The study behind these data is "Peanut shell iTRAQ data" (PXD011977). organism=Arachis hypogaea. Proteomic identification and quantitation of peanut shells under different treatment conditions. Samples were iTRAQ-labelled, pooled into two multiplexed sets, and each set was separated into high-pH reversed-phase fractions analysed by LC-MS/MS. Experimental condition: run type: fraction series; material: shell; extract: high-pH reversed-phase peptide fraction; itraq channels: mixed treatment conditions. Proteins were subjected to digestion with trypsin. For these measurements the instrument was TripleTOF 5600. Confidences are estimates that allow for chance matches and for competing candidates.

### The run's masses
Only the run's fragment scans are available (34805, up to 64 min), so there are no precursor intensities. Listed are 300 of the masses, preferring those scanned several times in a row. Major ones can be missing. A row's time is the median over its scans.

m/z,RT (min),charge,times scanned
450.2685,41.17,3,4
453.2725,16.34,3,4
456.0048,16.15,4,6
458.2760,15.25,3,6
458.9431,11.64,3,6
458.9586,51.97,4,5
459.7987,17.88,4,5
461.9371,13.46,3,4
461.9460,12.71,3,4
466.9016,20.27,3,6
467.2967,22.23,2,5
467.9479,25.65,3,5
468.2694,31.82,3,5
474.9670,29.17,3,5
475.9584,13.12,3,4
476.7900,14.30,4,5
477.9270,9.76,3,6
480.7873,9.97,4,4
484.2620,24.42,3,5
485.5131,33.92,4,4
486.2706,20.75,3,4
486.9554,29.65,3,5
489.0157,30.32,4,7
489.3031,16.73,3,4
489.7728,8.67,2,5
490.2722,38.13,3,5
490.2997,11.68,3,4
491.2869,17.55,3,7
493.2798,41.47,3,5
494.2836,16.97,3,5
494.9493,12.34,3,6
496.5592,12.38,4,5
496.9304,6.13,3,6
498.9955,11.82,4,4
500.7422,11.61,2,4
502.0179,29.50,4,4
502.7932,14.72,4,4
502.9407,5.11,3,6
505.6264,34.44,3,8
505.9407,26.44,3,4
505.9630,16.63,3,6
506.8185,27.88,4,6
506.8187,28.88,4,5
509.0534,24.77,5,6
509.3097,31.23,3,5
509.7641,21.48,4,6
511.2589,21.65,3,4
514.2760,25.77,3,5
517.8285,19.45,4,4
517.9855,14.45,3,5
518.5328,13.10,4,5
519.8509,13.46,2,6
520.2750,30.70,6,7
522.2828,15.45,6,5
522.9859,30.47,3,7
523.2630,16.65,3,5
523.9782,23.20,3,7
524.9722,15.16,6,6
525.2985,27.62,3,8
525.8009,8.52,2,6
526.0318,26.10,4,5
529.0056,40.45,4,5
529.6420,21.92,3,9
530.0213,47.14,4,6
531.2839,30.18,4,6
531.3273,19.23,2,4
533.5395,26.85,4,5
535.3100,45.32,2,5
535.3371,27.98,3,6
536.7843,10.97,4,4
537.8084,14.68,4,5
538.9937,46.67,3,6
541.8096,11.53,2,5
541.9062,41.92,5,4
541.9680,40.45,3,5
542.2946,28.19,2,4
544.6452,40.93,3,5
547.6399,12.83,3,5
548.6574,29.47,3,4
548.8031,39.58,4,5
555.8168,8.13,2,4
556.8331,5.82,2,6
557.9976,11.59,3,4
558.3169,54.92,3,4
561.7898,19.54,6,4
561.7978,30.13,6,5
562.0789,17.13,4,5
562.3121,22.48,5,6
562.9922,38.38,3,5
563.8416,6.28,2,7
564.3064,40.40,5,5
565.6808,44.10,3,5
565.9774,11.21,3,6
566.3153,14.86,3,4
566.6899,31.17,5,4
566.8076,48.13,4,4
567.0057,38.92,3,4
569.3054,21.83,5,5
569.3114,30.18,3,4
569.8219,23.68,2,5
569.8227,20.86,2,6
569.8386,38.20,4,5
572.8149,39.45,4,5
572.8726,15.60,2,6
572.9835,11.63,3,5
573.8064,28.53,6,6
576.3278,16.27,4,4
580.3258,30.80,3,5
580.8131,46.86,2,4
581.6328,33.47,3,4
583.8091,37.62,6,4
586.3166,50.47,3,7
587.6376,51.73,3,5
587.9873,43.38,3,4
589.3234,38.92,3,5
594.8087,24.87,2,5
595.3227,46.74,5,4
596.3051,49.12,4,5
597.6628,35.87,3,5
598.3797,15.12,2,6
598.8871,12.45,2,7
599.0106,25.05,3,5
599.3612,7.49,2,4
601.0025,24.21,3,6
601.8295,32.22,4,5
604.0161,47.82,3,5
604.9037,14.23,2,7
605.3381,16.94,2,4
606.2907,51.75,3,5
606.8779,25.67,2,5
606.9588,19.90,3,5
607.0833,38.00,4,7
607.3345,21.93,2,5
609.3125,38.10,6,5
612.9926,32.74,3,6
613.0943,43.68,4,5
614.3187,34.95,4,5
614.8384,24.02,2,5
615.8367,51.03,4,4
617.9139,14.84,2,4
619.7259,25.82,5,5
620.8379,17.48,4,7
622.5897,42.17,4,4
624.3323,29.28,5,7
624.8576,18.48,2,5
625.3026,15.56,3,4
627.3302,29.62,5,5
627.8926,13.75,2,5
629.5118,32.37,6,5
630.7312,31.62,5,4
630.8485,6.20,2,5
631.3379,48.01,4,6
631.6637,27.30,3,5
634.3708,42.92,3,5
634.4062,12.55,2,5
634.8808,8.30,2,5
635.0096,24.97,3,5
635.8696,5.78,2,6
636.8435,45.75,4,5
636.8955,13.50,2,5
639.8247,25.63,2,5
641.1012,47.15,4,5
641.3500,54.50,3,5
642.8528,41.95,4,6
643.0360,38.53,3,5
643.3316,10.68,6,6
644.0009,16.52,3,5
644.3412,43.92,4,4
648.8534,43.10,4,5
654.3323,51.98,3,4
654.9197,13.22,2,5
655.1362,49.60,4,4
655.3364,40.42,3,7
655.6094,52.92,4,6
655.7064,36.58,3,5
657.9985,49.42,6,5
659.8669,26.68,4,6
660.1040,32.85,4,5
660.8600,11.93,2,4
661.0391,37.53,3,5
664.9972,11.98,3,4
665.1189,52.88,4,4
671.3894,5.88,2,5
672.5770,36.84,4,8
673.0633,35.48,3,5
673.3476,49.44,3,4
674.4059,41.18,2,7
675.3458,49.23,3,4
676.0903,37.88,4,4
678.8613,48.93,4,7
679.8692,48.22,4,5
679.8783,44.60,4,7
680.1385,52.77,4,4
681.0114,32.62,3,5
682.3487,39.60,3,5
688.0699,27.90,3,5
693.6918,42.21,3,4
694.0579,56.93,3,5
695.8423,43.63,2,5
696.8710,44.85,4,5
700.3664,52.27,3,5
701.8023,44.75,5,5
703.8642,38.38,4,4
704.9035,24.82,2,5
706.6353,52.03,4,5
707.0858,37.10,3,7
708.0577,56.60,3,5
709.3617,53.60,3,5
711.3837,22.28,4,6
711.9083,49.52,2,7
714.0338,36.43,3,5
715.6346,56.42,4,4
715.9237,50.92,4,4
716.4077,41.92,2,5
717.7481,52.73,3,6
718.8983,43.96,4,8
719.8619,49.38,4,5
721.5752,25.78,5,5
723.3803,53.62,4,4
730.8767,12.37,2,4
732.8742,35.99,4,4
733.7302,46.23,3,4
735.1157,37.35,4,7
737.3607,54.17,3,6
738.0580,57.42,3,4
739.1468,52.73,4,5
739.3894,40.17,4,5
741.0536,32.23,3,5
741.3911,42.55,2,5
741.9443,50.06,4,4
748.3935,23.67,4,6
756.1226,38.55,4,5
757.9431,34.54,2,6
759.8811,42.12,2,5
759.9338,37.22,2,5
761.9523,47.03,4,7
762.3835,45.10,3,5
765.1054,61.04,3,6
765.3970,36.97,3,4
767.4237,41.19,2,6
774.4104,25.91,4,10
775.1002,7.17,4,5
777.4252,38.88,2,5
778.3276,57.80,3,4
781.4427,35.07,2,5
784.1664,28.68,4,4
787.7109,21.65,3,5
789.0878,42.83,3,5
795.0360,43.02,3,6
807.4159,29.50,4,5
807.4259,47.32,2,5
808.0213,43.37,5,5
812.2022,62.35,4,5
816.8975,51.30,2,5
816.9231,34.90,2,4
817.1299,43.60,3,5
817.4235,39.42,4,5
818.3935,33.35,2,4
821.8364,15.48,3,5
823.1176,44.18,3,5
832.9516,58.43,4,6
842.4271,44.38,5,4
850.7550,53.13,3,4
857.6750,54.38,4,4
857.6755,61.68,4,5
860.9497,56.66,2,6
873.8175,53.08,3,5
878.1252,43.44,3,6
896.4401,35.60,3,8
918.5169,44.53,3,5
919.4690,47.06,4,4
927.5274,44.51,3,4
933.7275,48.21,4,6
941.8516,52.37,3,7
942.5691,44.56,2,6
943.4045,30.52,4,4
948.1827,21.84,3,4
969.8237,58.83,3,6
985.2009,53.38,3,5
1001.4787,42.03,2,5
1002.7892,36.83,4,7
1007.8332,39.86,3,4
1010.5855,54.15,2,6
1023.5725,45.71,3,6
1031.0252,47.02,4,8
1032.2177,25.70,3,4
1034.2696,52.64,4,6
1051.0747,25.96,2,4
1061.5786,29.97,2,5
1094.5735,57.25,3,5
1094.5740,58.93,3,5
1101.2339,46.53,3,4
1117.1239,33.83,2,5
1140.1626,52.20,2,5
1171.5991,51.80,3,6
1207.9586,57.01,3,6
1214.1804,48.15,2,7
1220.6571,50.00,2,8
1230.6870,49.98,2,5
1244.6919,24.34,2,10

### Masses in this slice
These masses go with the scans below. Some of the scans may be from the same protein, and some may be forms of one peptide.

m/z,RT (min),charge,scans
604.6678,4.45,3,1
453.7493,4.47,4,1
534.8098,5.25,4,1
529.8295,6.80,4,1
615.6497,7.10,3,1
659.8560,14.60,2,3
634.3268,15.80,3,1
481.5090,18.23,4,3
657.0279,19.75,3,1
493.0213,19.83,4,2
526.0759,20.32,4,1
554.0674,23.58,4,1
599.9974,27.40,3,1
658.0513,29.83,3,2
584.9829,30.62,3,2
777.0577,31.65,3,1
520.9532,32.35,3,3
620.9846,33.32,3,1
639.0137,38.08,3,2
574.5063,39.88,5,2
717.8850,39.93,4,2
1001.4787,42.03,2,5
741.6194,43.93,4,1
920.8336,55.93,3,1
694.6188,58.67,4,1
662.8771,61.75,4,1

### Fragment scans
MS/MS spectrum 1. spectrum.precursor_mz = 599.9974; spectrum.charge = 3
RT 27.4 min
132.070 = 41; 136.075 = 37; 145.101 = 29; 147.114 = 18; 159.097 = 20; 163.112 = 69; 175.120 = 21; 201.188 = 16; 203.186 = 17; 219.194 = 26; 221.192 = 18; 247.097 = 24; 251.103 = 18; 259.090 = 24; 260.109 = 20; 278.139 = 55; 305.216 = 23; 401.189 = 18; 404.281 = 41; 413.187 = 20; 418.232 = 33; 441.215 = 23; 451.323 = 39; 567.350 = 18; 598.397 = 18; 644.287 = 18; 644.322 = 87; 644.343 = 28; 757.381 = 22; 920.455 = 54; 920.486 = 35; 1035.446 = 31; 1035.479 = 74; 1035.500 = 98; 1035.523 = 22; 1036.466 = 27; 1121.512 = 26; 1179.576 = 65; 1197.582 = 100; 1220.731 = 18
Possible identities:
#1 [iTRAQ8plex]-VYNQDLYFK[iTRAQ8plex] (0.90)
What each peak is: immonium Y 136.075 | b1 404.281 | y1 451.323 | b2 567.350 | y2 598.397

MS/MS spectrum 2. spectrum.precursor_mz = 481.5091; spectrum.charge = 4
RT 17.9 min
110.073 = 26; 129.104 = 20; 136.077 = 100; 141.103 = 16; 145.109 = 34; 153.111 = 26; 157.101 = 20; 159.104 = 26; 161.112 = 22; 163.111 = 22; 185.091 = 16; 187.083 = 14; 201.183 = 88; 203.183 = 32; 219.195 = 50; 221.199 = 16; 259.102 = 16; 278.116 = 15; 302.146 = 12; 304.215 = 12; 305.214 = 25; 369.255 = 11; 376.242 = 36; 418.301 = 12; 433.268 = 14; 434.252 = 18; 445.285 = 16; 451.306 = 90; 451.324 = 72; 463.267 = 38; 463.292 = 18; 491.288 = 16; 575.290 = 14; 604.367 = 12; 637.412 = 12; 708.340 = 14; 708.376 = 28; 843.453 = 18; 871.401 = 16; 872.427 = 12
Possible identities:
#1 [iTRAQ8plex]-ASMGGYISSQSVK[iTRAQ8plex] (0.90)
What each peak is: immonium Y 136.077 | intact tag 305.214 | b1 376.242 | y1 451.324 | y3 637.412 | b5 708.376

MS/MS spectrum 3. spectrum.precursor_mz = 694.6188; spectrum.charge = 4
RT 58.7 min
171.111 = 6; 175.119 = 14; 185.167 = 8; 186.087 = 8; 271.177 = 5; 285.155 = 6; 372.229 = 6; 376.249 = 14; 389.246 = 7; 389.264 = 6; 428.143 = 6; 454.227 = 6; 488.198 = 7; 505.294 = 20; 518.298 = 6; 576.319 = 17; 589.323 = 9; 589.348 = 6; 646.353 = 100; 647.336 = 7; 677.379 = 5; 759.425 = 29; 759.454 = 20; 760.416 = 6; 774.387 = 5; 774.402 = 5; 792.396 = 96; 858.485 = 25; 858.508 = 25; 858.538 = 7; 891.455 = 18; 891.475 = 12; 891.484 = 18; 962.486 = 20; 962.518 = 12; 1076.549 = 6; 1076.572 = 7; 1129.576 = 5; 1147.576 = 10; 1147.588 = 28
Possible identities:
#1 [iTRAQ8plex]-AEATDVANAVLDGSDAIVLGAETLR (0.99)
What each peak is: VA internal 171.111 | y1 175.119 | AN internal 186.087 | y2-NH3 271.177 | VAN internal 285.155 | y3-NH3 372.229 | b1 376.249 | y3 389.246 | b2 505.294 | y4 518.298 | b3 576.319 | y5 589.323 | y6 646.353 | b4 677.379 | y7 759.425 | b5-H2O 774.387 | b5 792.396 | y8 858.508 | b6 891.475 | b7 962.518 | b8 1076.549 | b9-H2O 1129.576 | b9 1147.588

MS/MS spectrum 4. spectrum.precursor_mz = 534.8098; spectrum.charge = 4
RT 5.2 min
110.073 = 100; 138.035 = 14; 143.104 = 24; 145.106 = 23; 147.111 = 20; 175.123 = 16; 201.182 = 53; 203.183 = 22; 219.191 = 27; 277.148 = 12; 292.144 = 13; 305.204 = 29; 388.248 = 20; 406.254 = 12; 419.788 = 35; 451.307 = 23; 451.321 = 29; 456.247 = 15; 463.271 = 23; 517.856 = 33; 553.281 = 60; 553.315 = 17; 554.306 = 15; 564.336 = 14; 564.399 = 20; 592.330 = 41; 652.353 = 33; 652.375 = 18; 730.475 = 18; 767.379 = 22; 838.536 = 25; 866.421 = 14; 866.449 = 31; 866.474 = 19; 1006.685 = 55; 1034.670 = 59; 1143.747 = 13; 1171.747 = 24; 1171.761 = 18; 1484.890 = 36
Possible identities:
#1 [iTRAQ8plex]-TK[iTRAQ8plex]PVHVVDVPGHSR (0.99)
What each peak is: immonium H 110.073 | y5++ 277.148 | b1 406.254 | b2++ 419.788 | y5 553.281 | y11-H2O++ 592.330 | y6 652.353 | y7 767.379 | y8 866.449 | a4 1006.685 | b4 1034.670 | a5 1143.747 | b5 1171.747 | b8 1484.890

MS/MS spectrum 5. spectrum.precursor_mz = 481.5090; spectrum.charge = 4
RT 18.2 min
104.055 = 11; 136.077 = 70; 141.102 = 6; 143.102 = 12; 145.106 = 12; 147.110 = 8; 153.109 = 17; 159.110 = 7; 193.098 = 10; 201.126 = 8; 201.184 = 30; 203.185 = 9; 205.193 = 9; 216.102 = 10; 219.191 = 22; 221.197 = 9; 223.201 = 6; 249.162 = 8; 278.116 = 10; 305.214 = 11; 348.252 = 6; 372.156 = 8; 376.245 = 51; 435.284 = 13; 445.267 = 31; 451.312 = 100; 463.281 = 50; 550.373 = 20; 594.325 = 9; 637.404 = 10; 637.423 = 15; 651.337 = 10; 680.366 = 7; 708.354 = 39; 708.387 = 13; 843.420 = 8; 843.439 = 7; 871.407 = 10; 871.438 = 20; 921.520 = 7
The same precursor as scan 2 and at about the same time. Recurring here: that scan's b1, y1 and y3.
Possible identities:
#1 [iTRAQ8plex]-ASMGGYISSQSVK[iTRAQ8plex] (0.99)
What each peak is: immonium M 104.055 | immonium Y 136.077 | a1 348.252 | b1 376.245 | a2 435.284 | b2-H2O 445.267 | y1 451.312 | b2 463.281 | y2 550.373 | b3 594.325 | y3 637.423 | b4 651.337 | a5 680.366 | b5 708.354 | b6 871.438 | y6-H2O 921.520

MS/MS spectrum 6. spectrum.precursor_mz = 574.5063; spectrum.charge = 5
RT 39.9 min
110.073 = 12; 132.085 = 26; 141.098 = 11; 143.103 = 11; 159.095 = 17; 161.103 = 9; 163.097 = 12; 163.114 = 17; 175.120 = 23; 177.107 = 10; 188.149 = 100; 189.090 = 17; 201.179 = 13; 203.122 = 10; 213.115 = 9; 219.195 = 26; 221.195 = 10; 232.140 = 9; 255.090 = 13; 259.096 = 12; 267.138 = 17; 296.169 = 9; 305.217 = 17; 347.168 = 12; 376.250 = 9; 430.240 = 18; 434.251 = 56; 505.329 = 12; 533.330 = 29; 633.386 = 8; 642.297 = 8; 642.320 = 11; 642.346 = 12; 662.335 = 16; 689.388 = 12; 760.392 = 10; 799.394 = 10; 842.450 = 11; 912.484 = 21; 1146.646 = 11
Possible identities:
#1 [iTRAQ8plex]-EVVGFEGALVWDTSK[iTRAQ8plex]PDGTPR (0.90)
What each peak is: y1 175.120 | y4 430.240 | b1 434.251 | a2 505.329 | b2 533.330 | y6 642.320

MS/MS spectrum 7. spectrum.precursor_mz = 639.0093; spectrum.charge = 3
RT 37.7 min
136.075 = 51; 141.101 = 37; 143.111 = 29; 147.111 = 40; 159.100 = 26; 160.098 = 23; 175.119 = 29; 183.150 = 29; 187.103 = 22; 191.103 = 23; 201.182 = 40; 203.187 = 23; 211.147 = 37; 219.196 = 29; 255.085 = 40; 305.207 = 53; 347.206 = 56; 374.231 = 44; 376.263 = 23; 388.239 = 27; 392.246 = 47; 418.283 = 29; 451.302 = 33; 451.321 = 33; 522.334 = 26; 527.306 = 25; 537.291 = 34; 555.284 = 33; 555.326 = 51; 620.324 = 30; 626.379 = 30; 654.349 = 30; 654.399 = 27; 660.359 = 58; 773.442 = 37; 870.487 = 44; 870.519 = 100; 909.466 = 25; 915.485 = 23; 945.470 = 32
Possible identities:
#1 [iTRAQ8plex]-SYVFNEPLVVDATR selected as M+1 (0.98)
What each peak is: immonium Y 136.075 | y1 175.119 | y3 347.206 | b1 392.246 | a2 527.306 | b2-H2O 537.291 | a3 626.379 | y6 660.359 | y7 773.442 | y8 870.519 | b5 915.485

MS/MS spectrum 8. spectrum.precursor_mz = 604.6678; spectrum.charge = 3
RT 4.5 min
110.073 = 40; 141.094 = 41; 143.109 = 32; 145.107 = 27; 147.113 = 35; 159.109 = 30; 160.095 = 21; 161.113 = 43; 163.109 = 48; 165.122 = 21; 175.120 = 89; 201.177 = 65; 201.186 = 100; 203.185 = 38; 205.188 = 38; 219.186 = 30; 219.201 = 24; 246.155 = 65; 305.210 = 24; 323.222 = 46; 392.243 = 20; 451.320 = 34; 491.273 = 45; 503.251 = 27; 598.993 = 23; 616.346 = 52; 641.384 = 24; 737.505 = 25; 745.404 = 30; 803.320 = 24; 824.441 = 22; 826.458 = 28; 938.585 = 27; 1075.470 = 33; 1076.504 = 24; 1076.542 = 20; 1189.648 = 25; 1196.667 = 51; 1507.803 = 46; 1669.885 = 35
Possible identities:
#1 [iTRAQ8plex]-K[iTRAQ8plex]SNEELQEAR (0.99)
What each peak is: y1 175.120 | y2 246.155 | intact tag 305.210 | y4 503.251 | precursor-NH3+++ 598.993 | y5 616.346 | b1 737.505 | b3 938.585 | b5 1196.667

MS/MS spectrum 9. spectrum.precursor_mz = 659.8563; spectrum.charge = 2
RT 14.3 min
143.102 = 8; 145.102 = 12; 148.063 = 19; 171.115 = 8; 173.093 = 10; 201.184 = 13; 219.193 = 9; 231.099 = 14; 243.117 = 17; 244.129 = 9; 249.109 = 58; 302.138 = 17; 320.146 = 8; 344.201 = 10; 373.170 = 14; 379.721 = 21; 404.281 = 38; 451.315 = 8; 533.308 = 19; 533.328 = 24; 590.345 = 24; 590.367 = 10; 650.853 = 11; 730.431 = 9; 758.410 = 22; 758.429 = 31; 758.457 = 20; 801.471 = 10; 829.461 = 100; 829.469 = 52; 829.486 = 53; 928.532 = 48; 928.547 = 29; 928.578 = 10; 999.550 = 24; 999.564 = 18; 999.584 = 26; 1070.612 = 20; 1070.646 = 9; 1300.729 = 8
Possible identities:
#1 [iTRAQ8plex]-VEGPAAVAATE (0.99)
What each peak is: y1 148.063 | AV internal 171.115 | AT internal 173.093 | y2-H2O 231.099 | AAT internal 244.129 | y2 249.109 | y3-H2O 302.138 | y3 320.146 | y4-H2O 373.170 | b1 404.281 | b2 533.328 | b3 590.345 | precursor-H2O++ 650.853 | b5 758.429 | b6 829.469 | b7 928.547 | b8 999.584 | b9 1070.612

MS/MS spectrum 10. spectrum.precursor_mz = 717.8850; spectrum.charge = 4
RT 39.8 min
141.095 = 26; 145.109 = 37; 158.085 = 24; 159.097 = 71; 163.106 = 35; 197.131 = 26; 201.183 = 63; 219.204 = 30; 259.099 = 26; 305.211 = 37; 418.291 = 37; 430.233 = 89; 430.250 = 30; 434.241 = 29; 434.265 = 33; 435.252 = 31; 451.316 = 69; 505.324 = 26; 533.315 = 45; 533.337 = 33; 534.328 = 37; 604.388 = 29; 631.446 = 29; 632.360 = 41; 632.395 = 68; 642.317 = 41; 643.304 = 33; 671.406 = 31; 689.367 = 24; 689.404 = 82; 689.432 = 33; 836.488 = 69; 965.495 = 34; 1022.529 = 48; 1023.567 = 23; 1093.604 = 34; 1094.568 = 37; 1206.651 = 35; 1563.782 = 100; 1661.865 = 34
Possible identities:
#1 [iTRAQ8plex]-EVVGFEGALVWDTSK[iTRAQ8plex]PDGTPR (0.99)
What each peak is: intact tag 305.211 | y4 430.233 | a2 505.324 | b2 533.315 | a3 604.388 | b3 632.395 | y6 642.317 | b4-H2O 671.406 | y10++ 689.367 | b4 689.404 | b5 836.488 | b6 965.495 | b7 1022.529 | b9 1206.651 | y11 1563.782

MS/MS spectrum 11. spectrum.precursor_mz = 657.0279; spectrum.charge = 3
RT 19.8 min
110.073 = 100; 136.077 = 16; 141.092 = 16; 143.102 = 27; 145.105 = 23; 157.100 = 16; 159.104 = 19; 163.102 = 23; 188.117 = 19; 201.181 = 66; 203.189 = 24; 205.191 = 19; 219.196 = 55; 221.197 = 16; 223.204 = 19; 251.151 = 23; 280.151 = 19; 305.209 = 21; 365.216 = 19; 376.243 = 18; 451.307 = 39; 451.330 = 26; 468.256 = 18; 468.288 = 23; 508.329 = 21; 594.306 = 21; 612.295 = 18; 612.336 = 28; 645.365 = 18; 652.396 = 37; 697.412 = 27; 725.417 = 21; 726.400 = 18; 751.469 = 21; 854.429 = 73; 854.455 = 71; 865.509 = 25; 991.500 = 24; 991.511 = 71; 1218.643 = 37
Possible identities:
#1 [iTRAQ8plex]-YSGLEHLNVGSGK[iTRAQ8plex] (0.99)
What each peak is: immonium H 110.073 | immonium Y 136.077 | b3 612.336 | y4 652.396 | b4 725.417 | y5 751.469 | b5 854.455 | y6 865.509 | b6 991.511 | b8 1218.643

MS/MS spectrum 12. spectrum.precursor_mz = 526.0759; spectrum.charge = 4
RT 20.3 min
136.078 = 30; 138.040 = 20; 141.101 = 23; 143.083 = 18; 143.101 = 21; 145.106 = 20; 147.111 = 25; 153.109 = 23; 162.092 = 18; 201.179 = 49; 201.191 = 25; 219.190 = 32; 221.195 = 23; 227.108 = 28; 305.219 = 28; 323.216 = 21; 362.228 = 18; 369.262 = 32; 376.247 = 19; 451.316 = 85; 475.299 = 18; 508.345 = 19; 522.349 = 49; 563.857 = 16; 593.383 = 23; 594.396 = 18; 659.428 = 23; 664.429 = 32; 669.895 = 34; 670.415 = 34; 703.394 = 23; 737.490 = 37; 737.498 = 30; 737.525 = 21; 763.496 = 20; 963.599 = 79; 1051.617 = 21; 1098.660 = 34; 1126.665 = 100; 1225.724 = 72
Possible identities:
#1 [iTRAQ8plex]-K[iTRAQ8plex]PEYVIVAAAK[iTRAQ8plex] (0.99)
What each peak is: immonium Y 136.078 | AA internal 143.083 | b1++ 369.262 | y1 451.316 | y2 522.349 | y3 593.383 | y4 664.429 | b1 737.525 | y5 763.496 | b3 963.599 | b4 1126.665 | b5 1225.724

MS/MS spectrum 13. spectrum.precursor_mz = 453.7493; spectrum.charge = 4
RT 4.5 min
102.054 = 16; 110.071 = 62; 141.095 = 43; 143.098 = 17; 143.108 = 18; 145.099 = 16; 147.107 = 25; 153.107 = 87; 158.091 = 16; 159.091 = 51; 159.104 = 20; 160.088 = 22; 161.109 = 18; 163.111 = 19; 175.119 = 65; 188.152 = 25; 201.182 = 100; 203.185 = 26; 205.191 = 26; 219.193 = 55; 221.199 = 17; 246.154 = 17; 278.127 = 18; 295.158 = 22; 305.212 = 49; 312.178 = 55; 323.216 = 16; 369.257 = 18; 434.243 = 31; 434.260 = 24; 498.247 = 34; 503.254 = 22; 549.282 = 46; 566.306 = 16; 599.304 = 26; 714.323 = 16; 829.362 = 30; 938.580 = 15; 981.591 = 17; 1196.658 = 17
Same neutral mass as scan 8, at another charge and at about the same time. Shared peaks include that scan's b3, b5, y1, y2 and y4.
Possible identities:
#1 [iTRAQ8plex]-K[iTRAQ8plex]SNEELQEAR (0.99)
What each peak is: immonium E 102.054 | y1-NH3 158.091 | y1 175.119 | y2 246.154 | intact tag 305.212 | b1++ 369.257 | y4 503.254 | b3 938.580 | b5 1196.658

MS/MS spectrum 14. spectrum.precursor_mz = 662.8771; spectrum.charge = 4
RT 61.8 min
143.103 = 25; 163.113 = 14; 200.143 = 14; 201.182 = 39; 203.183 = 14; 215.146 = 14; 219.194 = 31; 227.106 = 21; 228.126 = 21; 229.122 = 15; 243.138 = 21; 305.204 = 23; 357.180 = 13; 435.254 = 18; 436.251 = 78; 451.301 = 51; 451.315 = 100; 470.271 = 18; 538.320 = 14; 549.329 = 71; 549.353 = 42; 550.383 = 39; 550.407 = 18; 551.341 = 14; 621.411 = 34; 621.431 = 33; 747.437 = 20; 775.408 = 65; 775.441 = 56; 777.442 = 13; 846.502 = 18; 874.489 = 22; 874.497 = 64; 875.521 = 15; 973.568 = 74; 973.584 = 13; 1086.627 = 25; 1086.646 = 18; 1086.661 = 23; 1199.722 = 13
Possible identities:
#1 [iTRAQ8plex]-MLPEVVLLENIEDDLAVK[iTRAQ8plex] (0.99)
What each peak is: b1 436.251 | y1 451.315 | PEVVL internal 538.320 | b2 549.329 | y2 550.383 | y3 621.431 | a4 747.437 | b4 775.441 | a5 846.502 | b5 874.497 | b6 973.568 | b7 1086.661 | b8 1199.722

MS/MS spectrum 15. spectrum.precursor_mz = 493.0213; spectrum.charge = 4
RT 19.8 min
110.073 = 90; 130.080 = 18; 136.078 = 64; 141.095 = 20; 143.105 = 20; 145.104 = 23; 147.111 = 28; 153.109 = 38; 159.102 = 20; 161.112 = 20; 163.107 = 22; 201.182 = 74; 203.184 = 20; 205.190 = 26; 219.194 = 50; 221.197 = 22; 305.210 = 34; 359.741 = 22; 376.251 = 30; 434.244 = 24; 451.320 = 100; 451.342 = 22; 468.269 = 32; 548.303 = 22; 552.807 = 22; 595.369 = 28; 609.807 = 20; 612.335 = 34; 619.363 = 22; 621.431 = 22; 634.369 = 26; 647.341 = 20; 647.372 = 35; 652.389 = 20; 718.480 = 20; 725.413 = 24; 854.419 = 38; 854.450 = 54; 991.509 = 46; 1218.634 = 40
The same neutral mass as scan 11, in a different charge state and at about the same time. Recurring here: that scan's b3, b4, b5, b6, b8 and y4.
Possible identities:
#1 [iTRAQ8plex]-YSGLEHLNVGSGK[iTRAQ8plex] (0.99)
What each peak is: immonium H 110.073 | immonium Y 136.078 | intact tag 305.210 | y1 451.320 | b1 468.269 | b7++ 552.807 | y3 595.369 | b3 612.335 | y4-H2O 634.369 | y4 652.389 | b4 725.413 | b5 854.450 | b6 991.509 | b8 1218.634

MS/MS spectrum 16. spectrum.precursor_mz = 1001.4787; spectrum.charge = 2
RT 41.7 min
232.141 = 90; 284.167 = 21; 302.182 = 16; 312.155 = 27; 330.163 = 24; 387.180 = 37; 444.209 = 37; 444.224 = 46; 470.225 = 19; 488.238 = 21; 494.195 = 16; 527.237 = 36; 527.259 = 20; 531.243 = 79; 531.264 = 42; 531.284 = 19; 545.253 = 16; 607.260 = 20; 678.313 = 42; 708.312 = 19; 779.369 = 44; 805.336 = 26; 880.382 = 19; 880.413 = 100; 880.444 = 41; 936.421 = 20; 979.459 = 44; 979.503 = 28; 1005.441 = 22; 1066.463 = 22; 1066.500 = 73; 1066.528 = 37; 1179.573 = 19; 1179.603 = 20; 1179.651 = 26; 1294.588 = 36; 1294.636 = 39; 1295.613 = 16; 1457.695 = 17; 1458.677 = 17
Possible identities:
#1 [Acetyl]-SSIGTGYDLSVTTFSPDGR (0.99)
What each peak is: y2 232.141 | b3-H2O 312.155 | b3 330.163 | b4 387.180 | y4 444.224 | b5-H2O 470.225 | b5 488.238 | b6-H2O 527.237 | y5 531.243 | b6 545.253 | y6 678.313 | b7 708.312 | y7 779.369 | b8-H2O 805.336 | y8 880.413 | b9 936.421 | y9 979.503 | b10-H2O 1005.441 | y10 1066.528 | y11 1179.603 | y12 1294.636 | y13 1457.695

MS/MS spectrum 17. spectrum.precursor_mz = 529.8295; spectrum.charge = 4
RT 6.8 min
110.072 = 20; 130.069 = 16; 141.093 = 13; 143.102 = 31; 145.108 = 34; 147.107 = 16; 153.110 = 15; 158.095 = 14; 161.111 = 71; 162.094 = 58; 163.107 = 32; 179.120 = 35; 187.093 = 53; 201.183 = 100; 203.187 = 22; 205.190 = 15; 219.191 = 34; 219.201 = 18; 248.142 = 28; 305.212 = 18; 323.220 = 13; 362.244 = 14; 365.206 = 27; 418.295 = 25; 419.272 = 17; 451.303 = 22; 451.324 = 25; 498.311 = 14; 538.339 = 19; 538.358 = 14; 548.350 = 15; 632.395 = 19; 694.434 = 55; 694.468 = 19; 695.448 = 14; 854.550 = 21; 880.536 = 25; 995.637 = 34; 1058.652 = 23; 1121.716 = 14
Possible identities:
#1 [iTRAQ8plex]-LVDGK[iTRAQ8plex]PPPRPK[iTRAQ8plex] (0.90)
What each peak is: intact tag 305.212 | b1 418.295 | y1 451.324 | y6++ 498.311 | b3 632.395 | y6 995.637 | b5 1121.716

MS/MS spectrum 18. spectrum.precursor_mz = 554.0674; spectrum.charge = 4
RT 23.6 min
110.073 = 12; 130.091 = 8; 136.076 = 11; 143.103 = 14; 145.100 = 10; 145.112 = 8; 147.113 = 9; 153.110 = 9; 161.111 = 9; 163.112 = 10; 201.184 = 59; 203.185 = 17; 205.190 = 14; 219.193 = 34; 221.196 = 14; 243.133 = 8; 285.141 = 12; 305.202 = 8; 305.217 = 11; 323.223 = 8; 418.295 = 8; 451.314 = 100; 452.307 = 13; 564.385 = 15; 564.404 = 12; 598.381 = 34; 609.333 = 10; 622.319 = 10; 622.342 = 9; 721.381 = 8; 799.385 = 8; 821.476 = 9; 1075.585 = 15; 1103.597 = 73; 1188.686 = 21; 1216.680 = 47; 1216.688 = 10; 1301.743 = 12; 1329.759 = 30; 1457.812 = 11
Possible identities:
#1 [iTRAQ8plex]-TSEVRPELIQGTFK[iTRAQ8plex] (0.99)
What each peak is: EL internal 243.133 | y1 451.314 | y2 598.381 | b3 622.342 | b7 1103.597 | a8 1188.686 | b8 1216.680 | b9 1329.759 | b10 1457.812

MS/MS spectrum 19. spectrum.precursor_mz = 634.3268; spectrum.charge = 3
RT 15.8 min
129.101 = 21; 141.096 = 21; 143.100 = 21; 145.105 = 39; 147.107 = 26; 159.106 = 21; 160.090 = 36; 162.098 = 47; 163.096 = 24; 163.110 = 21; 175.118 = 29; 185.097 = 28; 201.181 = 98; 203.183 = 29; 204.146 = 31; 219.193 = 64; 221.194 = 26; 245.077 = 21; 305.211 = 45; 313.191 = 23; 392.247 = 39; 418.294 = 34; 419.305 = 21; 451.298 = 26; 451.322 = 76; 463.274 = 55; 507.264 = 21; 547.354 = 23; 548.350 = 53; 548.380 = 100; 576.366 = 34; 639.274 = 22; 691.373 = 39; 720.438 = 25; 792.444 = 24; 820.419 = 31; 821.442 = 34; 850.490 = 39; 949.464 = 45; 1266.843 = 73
Possible identities:
#1 [iTRAQ8plex]-SALDEEMSADPK[iTRAQ8plex] (0.99)
What each peak is: intact tag 305.211 | b1 392.247 | y1 451.322 | b2 463.274 | y2 548.380 | b3 576.366 | a5 792.444 | b5 820.419 | b6 949.464

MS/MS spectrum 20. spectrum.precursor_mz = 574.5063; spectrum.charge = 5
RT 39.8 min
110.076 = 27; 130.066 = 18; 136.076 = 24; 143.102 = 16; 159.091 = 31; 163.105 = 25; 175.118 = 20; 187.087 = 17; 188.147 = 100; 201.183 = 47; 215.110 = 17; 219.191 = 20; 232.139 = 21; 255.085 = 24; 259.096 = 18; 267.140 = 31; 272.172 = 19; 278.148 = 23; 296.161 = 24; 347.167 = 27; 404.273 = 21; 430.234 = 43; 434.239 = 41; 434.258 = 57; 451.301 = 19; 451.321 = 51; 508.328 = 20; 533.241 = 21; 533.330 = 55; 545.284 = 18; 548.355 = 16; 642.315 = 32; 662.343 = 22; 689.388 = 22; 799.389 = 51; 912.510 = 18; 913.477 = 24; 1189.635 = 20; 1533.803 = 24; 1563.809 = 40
The same precursor as scan 6 and at about the same time. Shared peaks include that scan's b1, b2, y1, y4 and y6.
Possible identities:
#1 [iTRAQ8plex]-EVVGFEGALVWDTSK[iTRAQ8plex]PDGTPR (0.90)
What each peak is: immonium W 159.091 | y1 175.118 | y2 272.172 | y4 430.234 | b1 434.258 | b2 533.330 | y6 642.315 | y11 1563.809

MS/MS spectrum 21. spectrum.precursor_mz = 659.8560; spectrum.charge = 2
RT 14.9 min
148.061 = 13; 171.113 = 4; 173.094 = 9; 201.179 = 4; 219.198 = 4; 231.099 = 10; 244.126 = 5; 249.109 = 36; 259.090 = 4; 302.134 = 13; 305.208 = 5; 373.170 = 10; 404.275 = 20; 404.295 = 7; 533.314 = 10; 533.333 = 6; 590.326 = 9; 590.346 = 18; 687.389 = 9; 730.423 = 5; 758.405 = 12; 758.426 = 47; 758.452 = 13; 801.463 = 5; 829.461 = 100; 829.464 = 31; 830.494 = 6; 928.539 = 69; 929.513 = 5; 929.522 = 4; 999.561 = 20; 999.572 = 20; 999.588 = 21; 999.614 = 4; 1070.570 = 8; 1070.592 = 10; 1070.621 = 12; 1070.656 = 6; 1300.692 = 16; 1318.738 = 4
Same precursor as scan 9. Recurring here: that scan's b3, b5, b6, b7, b8, b9, y1 and y2.
Possible identities:
#1 [iTRAQ8plex]-VEGPAAVAATE (0.99)
What each peak is: y1 148.061 | AV internal 171.113 | AT internal 173.094 | y2-H2O 231.099 | y2 249.109 | y3-H2O 302.134 | y4-H2O 373.170 | b1 404.275 | b2 533.333 | b3 590.346 | b4 687.389 | b5 758.426 | b6 829.464 | b7 928.539 | b8 999.572 | b9 1070.621

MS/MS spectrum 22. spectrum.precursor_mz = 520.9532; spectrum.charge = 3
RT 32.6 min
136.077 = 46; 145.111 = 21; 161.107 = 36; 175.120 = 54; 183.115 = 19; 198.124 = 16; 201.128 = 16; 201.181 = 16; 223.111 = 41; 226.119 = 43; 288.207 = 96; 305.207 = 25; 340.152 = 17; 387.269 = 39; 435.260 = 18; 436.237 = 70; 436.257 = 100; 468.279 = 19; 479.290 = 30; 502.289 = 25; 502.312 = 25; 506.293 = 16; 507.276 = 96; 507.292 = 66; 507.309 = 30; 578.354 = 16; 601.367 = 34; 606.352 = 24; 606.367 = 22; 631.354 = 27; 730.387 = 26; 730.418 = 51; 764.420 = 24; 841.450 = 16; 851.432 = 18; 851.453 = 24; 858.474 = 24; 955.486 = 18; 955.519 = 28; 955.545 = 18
Possible identities:
#1 [iTRAQ8plex]-MAVPQVEDIVR (0.99)
What each peak is: y1 175.120 | y3 387.269 | b1 436.257 | a2 479.290 | y4 502.289 | b2 507.292 | a3 578.354 | b3 606.352 | y6 730.418 | y7-NH3 841.450 | y7 858.474 | y8 955.519

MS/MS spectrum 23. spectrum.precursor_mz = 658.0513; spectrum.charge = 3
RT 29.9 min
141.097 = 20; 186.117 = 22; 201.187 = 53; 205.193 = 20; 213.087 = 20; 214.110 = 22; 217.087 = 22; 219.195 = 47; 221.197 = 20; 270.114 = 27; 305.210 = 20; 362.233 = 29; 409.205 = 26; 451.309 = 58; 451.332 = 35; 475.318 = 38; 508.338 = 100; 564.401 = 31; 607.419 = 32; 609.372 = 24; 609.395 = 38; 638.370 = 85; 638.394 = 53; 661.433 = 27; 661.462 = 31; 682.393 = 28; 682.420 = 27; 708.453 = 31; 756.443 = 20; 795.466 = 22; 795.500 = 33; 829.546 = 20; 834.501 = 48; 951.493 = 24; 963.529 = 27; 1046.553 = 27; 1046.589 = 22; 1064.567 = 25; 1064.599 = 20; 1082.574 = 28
Possible identities:
#1 [iTRAQ8plex]-GLYPVETISTVGK[iTRAQ8plex] (0.99)
What each peak is: intact tag 305.210 | b1 362.233 | b2 475.318 | y2 508.338 | y3 607.419 | b3 638.370 | y4 708.453 | y5 795.500 | b5 834.501 | b6 963.529 | b7-H2O 1046.589 | b7 1064.599

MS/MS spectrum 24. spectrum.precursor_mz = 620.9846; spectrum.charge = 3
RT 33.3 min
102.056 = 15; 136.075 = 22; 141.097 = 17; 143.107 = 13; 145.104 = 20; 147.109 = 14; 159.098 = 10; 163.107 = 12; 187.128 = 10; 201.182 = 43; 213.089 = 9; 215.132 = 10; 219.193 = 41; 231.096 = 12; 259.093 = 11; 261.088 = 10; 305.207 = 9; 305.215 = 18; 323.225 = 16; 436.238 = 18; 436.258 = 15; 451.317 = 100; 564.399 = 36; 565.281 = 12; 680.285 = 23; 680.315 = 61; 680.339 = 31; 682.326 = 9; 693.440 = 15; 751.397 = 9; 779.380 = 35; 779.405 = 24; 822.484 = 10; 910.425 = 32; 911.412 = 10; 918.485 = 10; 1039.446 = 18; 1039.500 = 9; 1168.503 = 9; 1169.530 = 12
Possible identities:
#1 [iTRAQ8plex]-MEDVMEEEIK[iTRAQ8plex] (0.99)
What each peak is: immonium E 102.056 | b1 436.258 | y1 451.317 | y2 564.399 | b2 565.281 | b3 680.315 | y3 693.440 | b4 779.380 | y4 822.484 | b5 910.425 | b6 1039.446 | b7 1168.503

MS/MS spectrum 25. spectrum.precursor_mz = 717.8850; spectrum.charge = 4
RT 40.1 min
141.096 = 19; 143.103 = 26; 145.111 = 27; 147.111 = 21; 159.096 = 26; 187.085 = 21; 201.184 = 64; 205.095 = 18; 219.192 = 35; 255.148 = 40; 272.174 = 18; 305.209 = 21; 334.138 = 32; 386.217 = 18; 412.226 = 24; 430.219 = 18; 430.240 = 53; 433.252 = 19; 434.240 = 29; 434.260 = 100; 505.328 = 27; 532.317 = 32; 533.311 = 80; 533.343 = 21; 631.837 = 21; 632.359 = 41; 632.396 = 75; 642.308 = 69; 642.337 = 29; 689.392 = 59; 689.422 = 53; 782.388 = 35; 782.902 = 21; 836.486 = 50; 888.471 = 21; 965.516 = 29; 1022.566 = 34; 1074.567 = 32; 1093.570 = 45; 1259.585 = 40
Same precursor as scan 10 and at about the same time. The peaks in common include that scan's b3, b5, b6, y4 and y6.
Possible identities:
#1 [iTRAQ8plex]-EVVGFEGALVWDTSK[iTRAQ8plex]PDGTPR (0.99)
What each peak is: y2-NH3 255.148 | y2 272.174 | y4-H2O 412.226 | y4 430.240 | b1 434.260 | a2 505.328 | b3 632.396 | y6 642.308 | b4 689.422 | b5 836.486 | y13++ 888.471 | b6 965.516 | b7 1022.566 | b8 1093.570

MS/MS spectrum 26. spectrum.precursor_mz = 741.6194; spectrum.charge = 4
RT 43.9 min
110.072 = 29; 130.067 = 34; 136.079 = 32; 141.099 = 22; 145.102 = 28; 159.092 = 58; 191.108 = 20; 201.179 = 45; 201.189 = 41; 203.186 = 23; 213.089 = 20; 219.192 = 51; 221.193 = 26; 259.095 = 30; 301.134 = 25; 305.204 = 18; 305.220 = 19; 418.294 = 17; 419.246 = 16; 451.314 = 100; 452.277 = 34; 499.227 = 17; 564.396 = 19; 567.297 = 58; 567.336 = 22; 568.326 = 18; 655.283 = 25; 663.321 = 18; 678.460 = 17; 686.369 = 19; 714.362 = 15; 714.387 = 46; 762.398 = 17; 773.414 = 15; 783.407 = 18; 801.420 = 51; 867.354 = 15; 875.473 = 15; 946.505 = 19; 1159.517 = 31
Possible identities:
#1 [iTRAQ8plex]-FDFSWGDPEYHQETLENLK[iTRAQ8plex] (0.90)
What each peak is: immonium H 110.072 | immonium W 159.092 | y1 451.314 | b1 452.277 | y2 564.396 | b2 567.297 | a3 686.369 | b3 714.387 | b4-H2O 783.407 | b4 801.420 | b7 1159.517

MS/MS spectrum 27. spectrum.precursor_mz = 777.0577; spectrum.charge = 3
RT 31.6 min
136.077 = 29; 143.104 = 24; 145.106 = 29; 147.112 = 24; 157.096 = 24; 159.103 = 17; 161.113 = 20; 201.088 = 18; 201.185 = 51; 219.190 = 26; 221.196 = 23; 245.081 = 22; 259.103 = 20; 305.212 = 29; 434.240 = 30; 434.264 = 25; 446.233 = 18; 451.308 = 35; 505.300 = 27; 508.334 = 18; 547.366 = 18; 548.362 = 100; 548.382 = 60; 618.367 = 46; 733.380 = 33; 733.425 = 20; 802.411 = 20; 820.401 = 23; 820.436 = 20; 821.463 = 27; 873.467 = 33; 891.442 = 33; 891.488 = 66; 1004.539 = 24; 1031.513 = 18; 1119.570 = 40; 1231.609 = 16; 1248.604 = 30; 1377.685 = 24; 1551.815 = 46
Compared with scan 19, this peptide measures about 428.19 Da heavier. Moved by the same mass: scan 19's b1 to 820.436 (b5 here), b3 to 1004.539 (b7 here), b5 to 1248.604 (b9 here), b6 to 1377.685 (b10 here).
Possible identities:
#1 [iTRAQ8plex]-EALN[Deamidated]SALDEEMSADPK[iTRAQ8plex] (0.95)
What each peak is: intact tag 305.212 | b1 434.264 | y1 451.308 | b2 505.300 | y2 548.362 | b3 618.367 | b5-H2O 802.411 | b5 820.436 | y5 821.463 | b6-H2O 873.467 | b6 891.488 | b7 1004.539 | b8 1119.570 | b9-NH3 1231.609 | b9 1248.604 | b10 1377.685

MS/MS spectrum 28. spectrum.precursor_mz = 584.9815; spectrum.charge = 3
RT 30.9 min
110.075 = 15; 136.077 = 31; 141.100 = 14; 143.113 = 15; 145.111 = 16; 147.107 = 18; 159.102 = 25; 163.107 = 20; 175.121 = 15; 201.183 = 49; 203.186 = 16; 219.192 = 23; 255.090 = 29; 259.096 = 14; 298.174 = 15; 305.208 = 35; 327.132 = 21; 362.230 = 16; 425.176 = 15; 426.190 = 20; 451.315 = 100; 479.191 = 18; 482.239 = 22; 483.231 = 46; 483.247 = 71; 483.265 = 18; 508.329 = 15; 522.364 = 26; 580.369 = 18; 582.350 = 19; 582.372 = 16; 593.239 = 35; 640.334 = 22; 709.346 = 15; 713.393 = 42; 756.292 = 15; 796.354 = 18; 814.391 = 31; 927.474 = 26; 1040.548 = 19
Possible identities:
#1 [iTRAQ8plex]-GYDSSLLMMK[iTRAQ8plex] (0.99)
What each peak is: immonium Y 136.077 | intact tag 305.208 | b1 362.230 | y1 451.315 | y2 582.350 | b3 640.334 | b4-H2O 709.346 | y3 713.393 | b5 814.391 | b6 927.474 | b7 1040.548

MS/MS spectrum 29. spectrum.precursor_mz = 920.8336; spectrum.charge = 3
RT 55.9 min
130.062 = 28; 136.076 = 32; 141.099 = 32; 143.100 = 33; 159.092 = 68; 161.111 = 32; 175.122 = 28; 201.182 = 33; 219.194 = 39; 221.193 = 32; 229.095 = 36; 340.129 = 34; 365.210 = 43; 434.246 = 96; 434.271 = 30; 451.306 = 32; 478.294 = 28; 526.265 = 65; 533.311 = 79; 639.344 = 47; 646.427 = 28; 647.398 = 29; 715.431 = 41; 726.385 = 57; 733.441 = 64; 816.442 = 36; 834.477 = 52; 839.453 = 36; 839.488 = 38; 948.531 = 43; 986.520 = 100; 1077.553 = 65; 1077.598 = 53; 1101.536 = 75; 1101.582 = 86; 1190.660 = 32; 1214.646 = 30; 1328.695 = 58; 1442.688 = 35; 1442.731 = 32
Possible identities:
#1 [iTRAQ8plex]-EVISTWGLQNNIDFLSLSYTR (0.90)
What each peak is: immonium Y 136.076 | immonium W 159.092 | y1 175.122 | NN internal 229.095 | y4 526.265 | y5 639.344 | b4-H2O 715.431 | y6 726.385 | b4 733.441 | b5 834.477 | y7 839.453 | y8 986.520 | b7 1077.598 | y9 1101.536 | b8 1190.660 | y10 1214.646 | y11 1328.695 | y12 1442.731

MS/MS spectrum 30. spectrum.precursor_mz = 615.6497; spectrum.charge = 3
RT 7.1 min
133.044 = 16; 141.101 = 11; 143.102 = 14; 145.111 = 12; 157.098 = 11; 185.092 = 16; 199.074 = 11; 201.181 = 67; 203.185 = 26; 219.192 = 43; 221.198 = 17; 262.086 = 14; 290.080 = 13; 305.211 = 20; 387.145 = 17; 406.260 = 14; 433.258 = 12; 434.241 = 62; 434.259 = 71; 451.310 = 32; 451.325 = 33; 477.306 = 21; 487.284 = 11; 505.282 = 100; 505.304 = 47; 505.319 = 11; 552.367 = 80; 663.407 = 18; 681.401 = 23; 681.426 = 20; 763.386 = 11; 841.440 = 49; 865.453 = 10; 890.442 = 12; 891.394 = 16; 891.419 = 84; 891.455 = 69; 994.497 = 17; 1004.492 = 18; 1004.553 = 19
Possible identities:
#1 [iTRAQ8plex]-EAPSSDIC[Carbamidomethyl]ETK[iTRAQ8plex] (0.90)
What each peak is: immonium C(cam) 133.044 | PS-CO internal 157.098 | PS internal 185.092 | C[Carbamidomethyl]E-CO internal 262.086 | C[Carbamidomethyl]E internal 290.080 | intact tag 305.211 | a1 406.260 | b1 434.259 | y1 451.325 | a2 477.306 | b2-H2O 487.284 | b2 505.282 | y2 552.367 | y3-H2O 663.407 | y3 681.401 | y4 841.440 | b6 891.419

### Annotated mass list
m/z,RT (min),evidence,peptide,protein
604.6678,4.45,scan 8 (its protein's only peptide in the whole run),[iTRAQ8plex]-K[iTRAQ8plex]SNEELQEAR,XS domain-containing protein (A0A445DQL1) (rests on one peptide)
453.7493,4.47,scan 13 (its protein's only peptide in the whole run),[iTRAQ8plex]-K[iTRAQ8plex]SNEELQEAR,XS domain-containing protein (A0A445DQL1) (rests on one peptide)
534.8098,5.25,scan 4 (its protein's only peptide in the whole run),[iTRAQ8plex]-TK[iTRAQ8plex]PVHVVDVPGHSR,Signal recognition particle receptor subunit beta (A0A445CRQ0) (rests on one peptide)
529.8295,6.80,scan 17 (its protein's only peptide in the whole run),[iTRAQ8plex]-LVDGK[iTRAQ8plex]PPPRPK[iTRAQ8plex],Eukaryotic translation initiation factor 3 subunit D (A0A444WYH7) (rests on one peptide)
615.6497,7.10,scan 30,[iTRAQ8plex]-EAPSSDIC[Carbamidomethyl]ETK[iTRAQ8plex],a variant or close relative of Subtilisin-like protease SBT1.4 (A0A445BMB0)
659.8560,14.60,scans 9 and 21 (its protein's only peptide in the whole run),[iTRAQ8plex]-VEGPAAVAATE,DUF3700 domain-containing protein (A0A445DK59) (rests on one peptide)
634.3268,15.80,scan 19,[iTRAQ8plex]-SALDEEMSADPK[iTRAQ8plex],Pyruvate dehydrogenase E1 component subunit beta (A0A444ZM49)
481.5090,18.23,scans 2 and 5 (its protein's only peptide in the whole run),[iTRAQ8plex]-ASMGGYISSQSVK[iTRAQ8plex],proteasome endopeptidase complex (A0A445C227) (rests on one peptide)
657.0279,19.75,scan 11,[iTRAQ8plex]-YSGLEHLNVGSGK[iTRAQ8plex],GDP-L-fucose synthase (A0A444ZK95)
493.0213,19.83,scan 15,[iTRAQ8plex]-YSGLEHLNVGSGK[iTRAQ8plex],GDP-L-fucose synthase (A0A444ZK95)
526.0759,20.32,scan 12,[iTRAQ8plex]-K[iTRAQ8plex]PEYVIVAAAK[iTRAQ8plex],GDP-L-fucose synthase (A0A444ZK95)
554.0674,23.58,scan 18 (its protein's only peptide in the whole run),[iTRAQ8plex]-TSEVRPELIQGTFK[iTRAQ8plex],DNA replication licensing factor MCM6 (A0A444ZGG8) (rests on one peptide)
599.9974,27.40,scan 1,[iTRAQ8plex]-VYNQDLYFK[iTRAQ8plex],Pyruvate kinase (A0A445AHK9)
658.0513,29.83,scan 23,[iTRAQ8plex]-GLYPVETISTVGK[iTRAQ8plex],Pyruvate kinase (A0A445AHK9)
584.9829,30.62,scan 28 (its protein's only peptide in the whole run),[iTRAQ8plex]-GYDSSLLMMK[iTRAQ8plex],Protein kinase domain-containing protein (A0A445CEJ0) (rests on one peptide)
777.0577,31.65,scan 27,[iTRAQ8plex]-EALN[Deamidated]SALDEEMSADPK[iTRAQ8plex],Pyruvate dehydrogenase E1 component subunit beta (A0A444ZM49)
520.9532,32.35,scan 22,[iTRAQ8plex]-MAVPQVEDIVR,Pyruvate dehydrogenase E1 component subunit beta (A0A444ZM49)
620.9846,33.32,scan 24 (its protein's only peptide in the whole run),[iTRAQ8plex]-MEDVMEEEIK[iTRAQ8plex],GMP synthase [glutamine-hydrolyzing] (A0A444ZZ58) (rests on one peptide)
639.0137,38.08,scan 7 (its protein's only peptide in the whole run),[iTRAQ8plex]-SYVFNEPLVVDATR selected as M+1,MHD domain-containing protein (A0A445CGF4) (rests on one peptide)
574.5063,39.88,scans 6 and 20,[iTRAQ8plex]-EVVGFEGALVWDTSK[iTRAQ8plex]PDGTPR,GDP-L-fucose synthase (A0A444ZK95)
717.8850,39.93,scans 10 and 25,[iTRAQ8plex]-EVVGFEGALVWDTSK[iTRAQ8plex]PDGTPR,GDP-L-fucose synthase (A0A444ZK95)
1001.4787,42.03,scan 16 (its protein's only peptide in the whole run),[Acetyl]-SSIGTGYDLSVTTFSPDGR,Proteasome subunit alpha type (A0A445B1X8) (rests on one peptide)
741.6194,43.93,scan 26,[iTRAQ8plex]-FDFSWGDPEYHQETLENLK[iTRAQ8plex],Pyruvate kinase (A0A445AHK9)
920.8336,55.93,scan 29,[iTRAQ8plex]-EVISTWGLQNNIDFLSLSYTR,Pyruvate kinase (A0A445AHK9)
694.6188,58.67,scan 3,[iTRAQ8plex]-AEATDVANAVLDGSDAIVLGAETLR,Pyruvate kinase (A0A445AHK9)
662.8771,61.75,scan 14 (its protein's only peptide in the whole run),[iTRAQ8plex]-MLPEVVLLENIEDDLAVK[iTRAQ8plex],DNA-directed RNA polymerases I and III subunit RPAC1 (A0A444XJ82) (rests on one peptide)

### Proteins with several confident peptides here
- Scans 1, 3, 23, 26 and 29: 5 peptides of Pyruvate kinase (Ahy_B02g059973, A0A445AHK9). These scans cover residues 59-77, 210-230, 328-365 and 373-381 of its 563 residues.
- Scans 6, 10, 11, 12, 15, 20 and 25: 3 peptides of GDP-L-fucose synthase (Ahy_B04g071226, A0A444ZK95). These scans cover residues 148-158, 321-333 and 346-366 of its 402 residues.
- Scans 19, 22 and 27: 3 peptides of Pyruvate dehydrogenase E1 component subunit beta (Ahy_B04g071998, A0A444ZM49). These scans cover residues 31-46 and 346-356 of its 372 residues.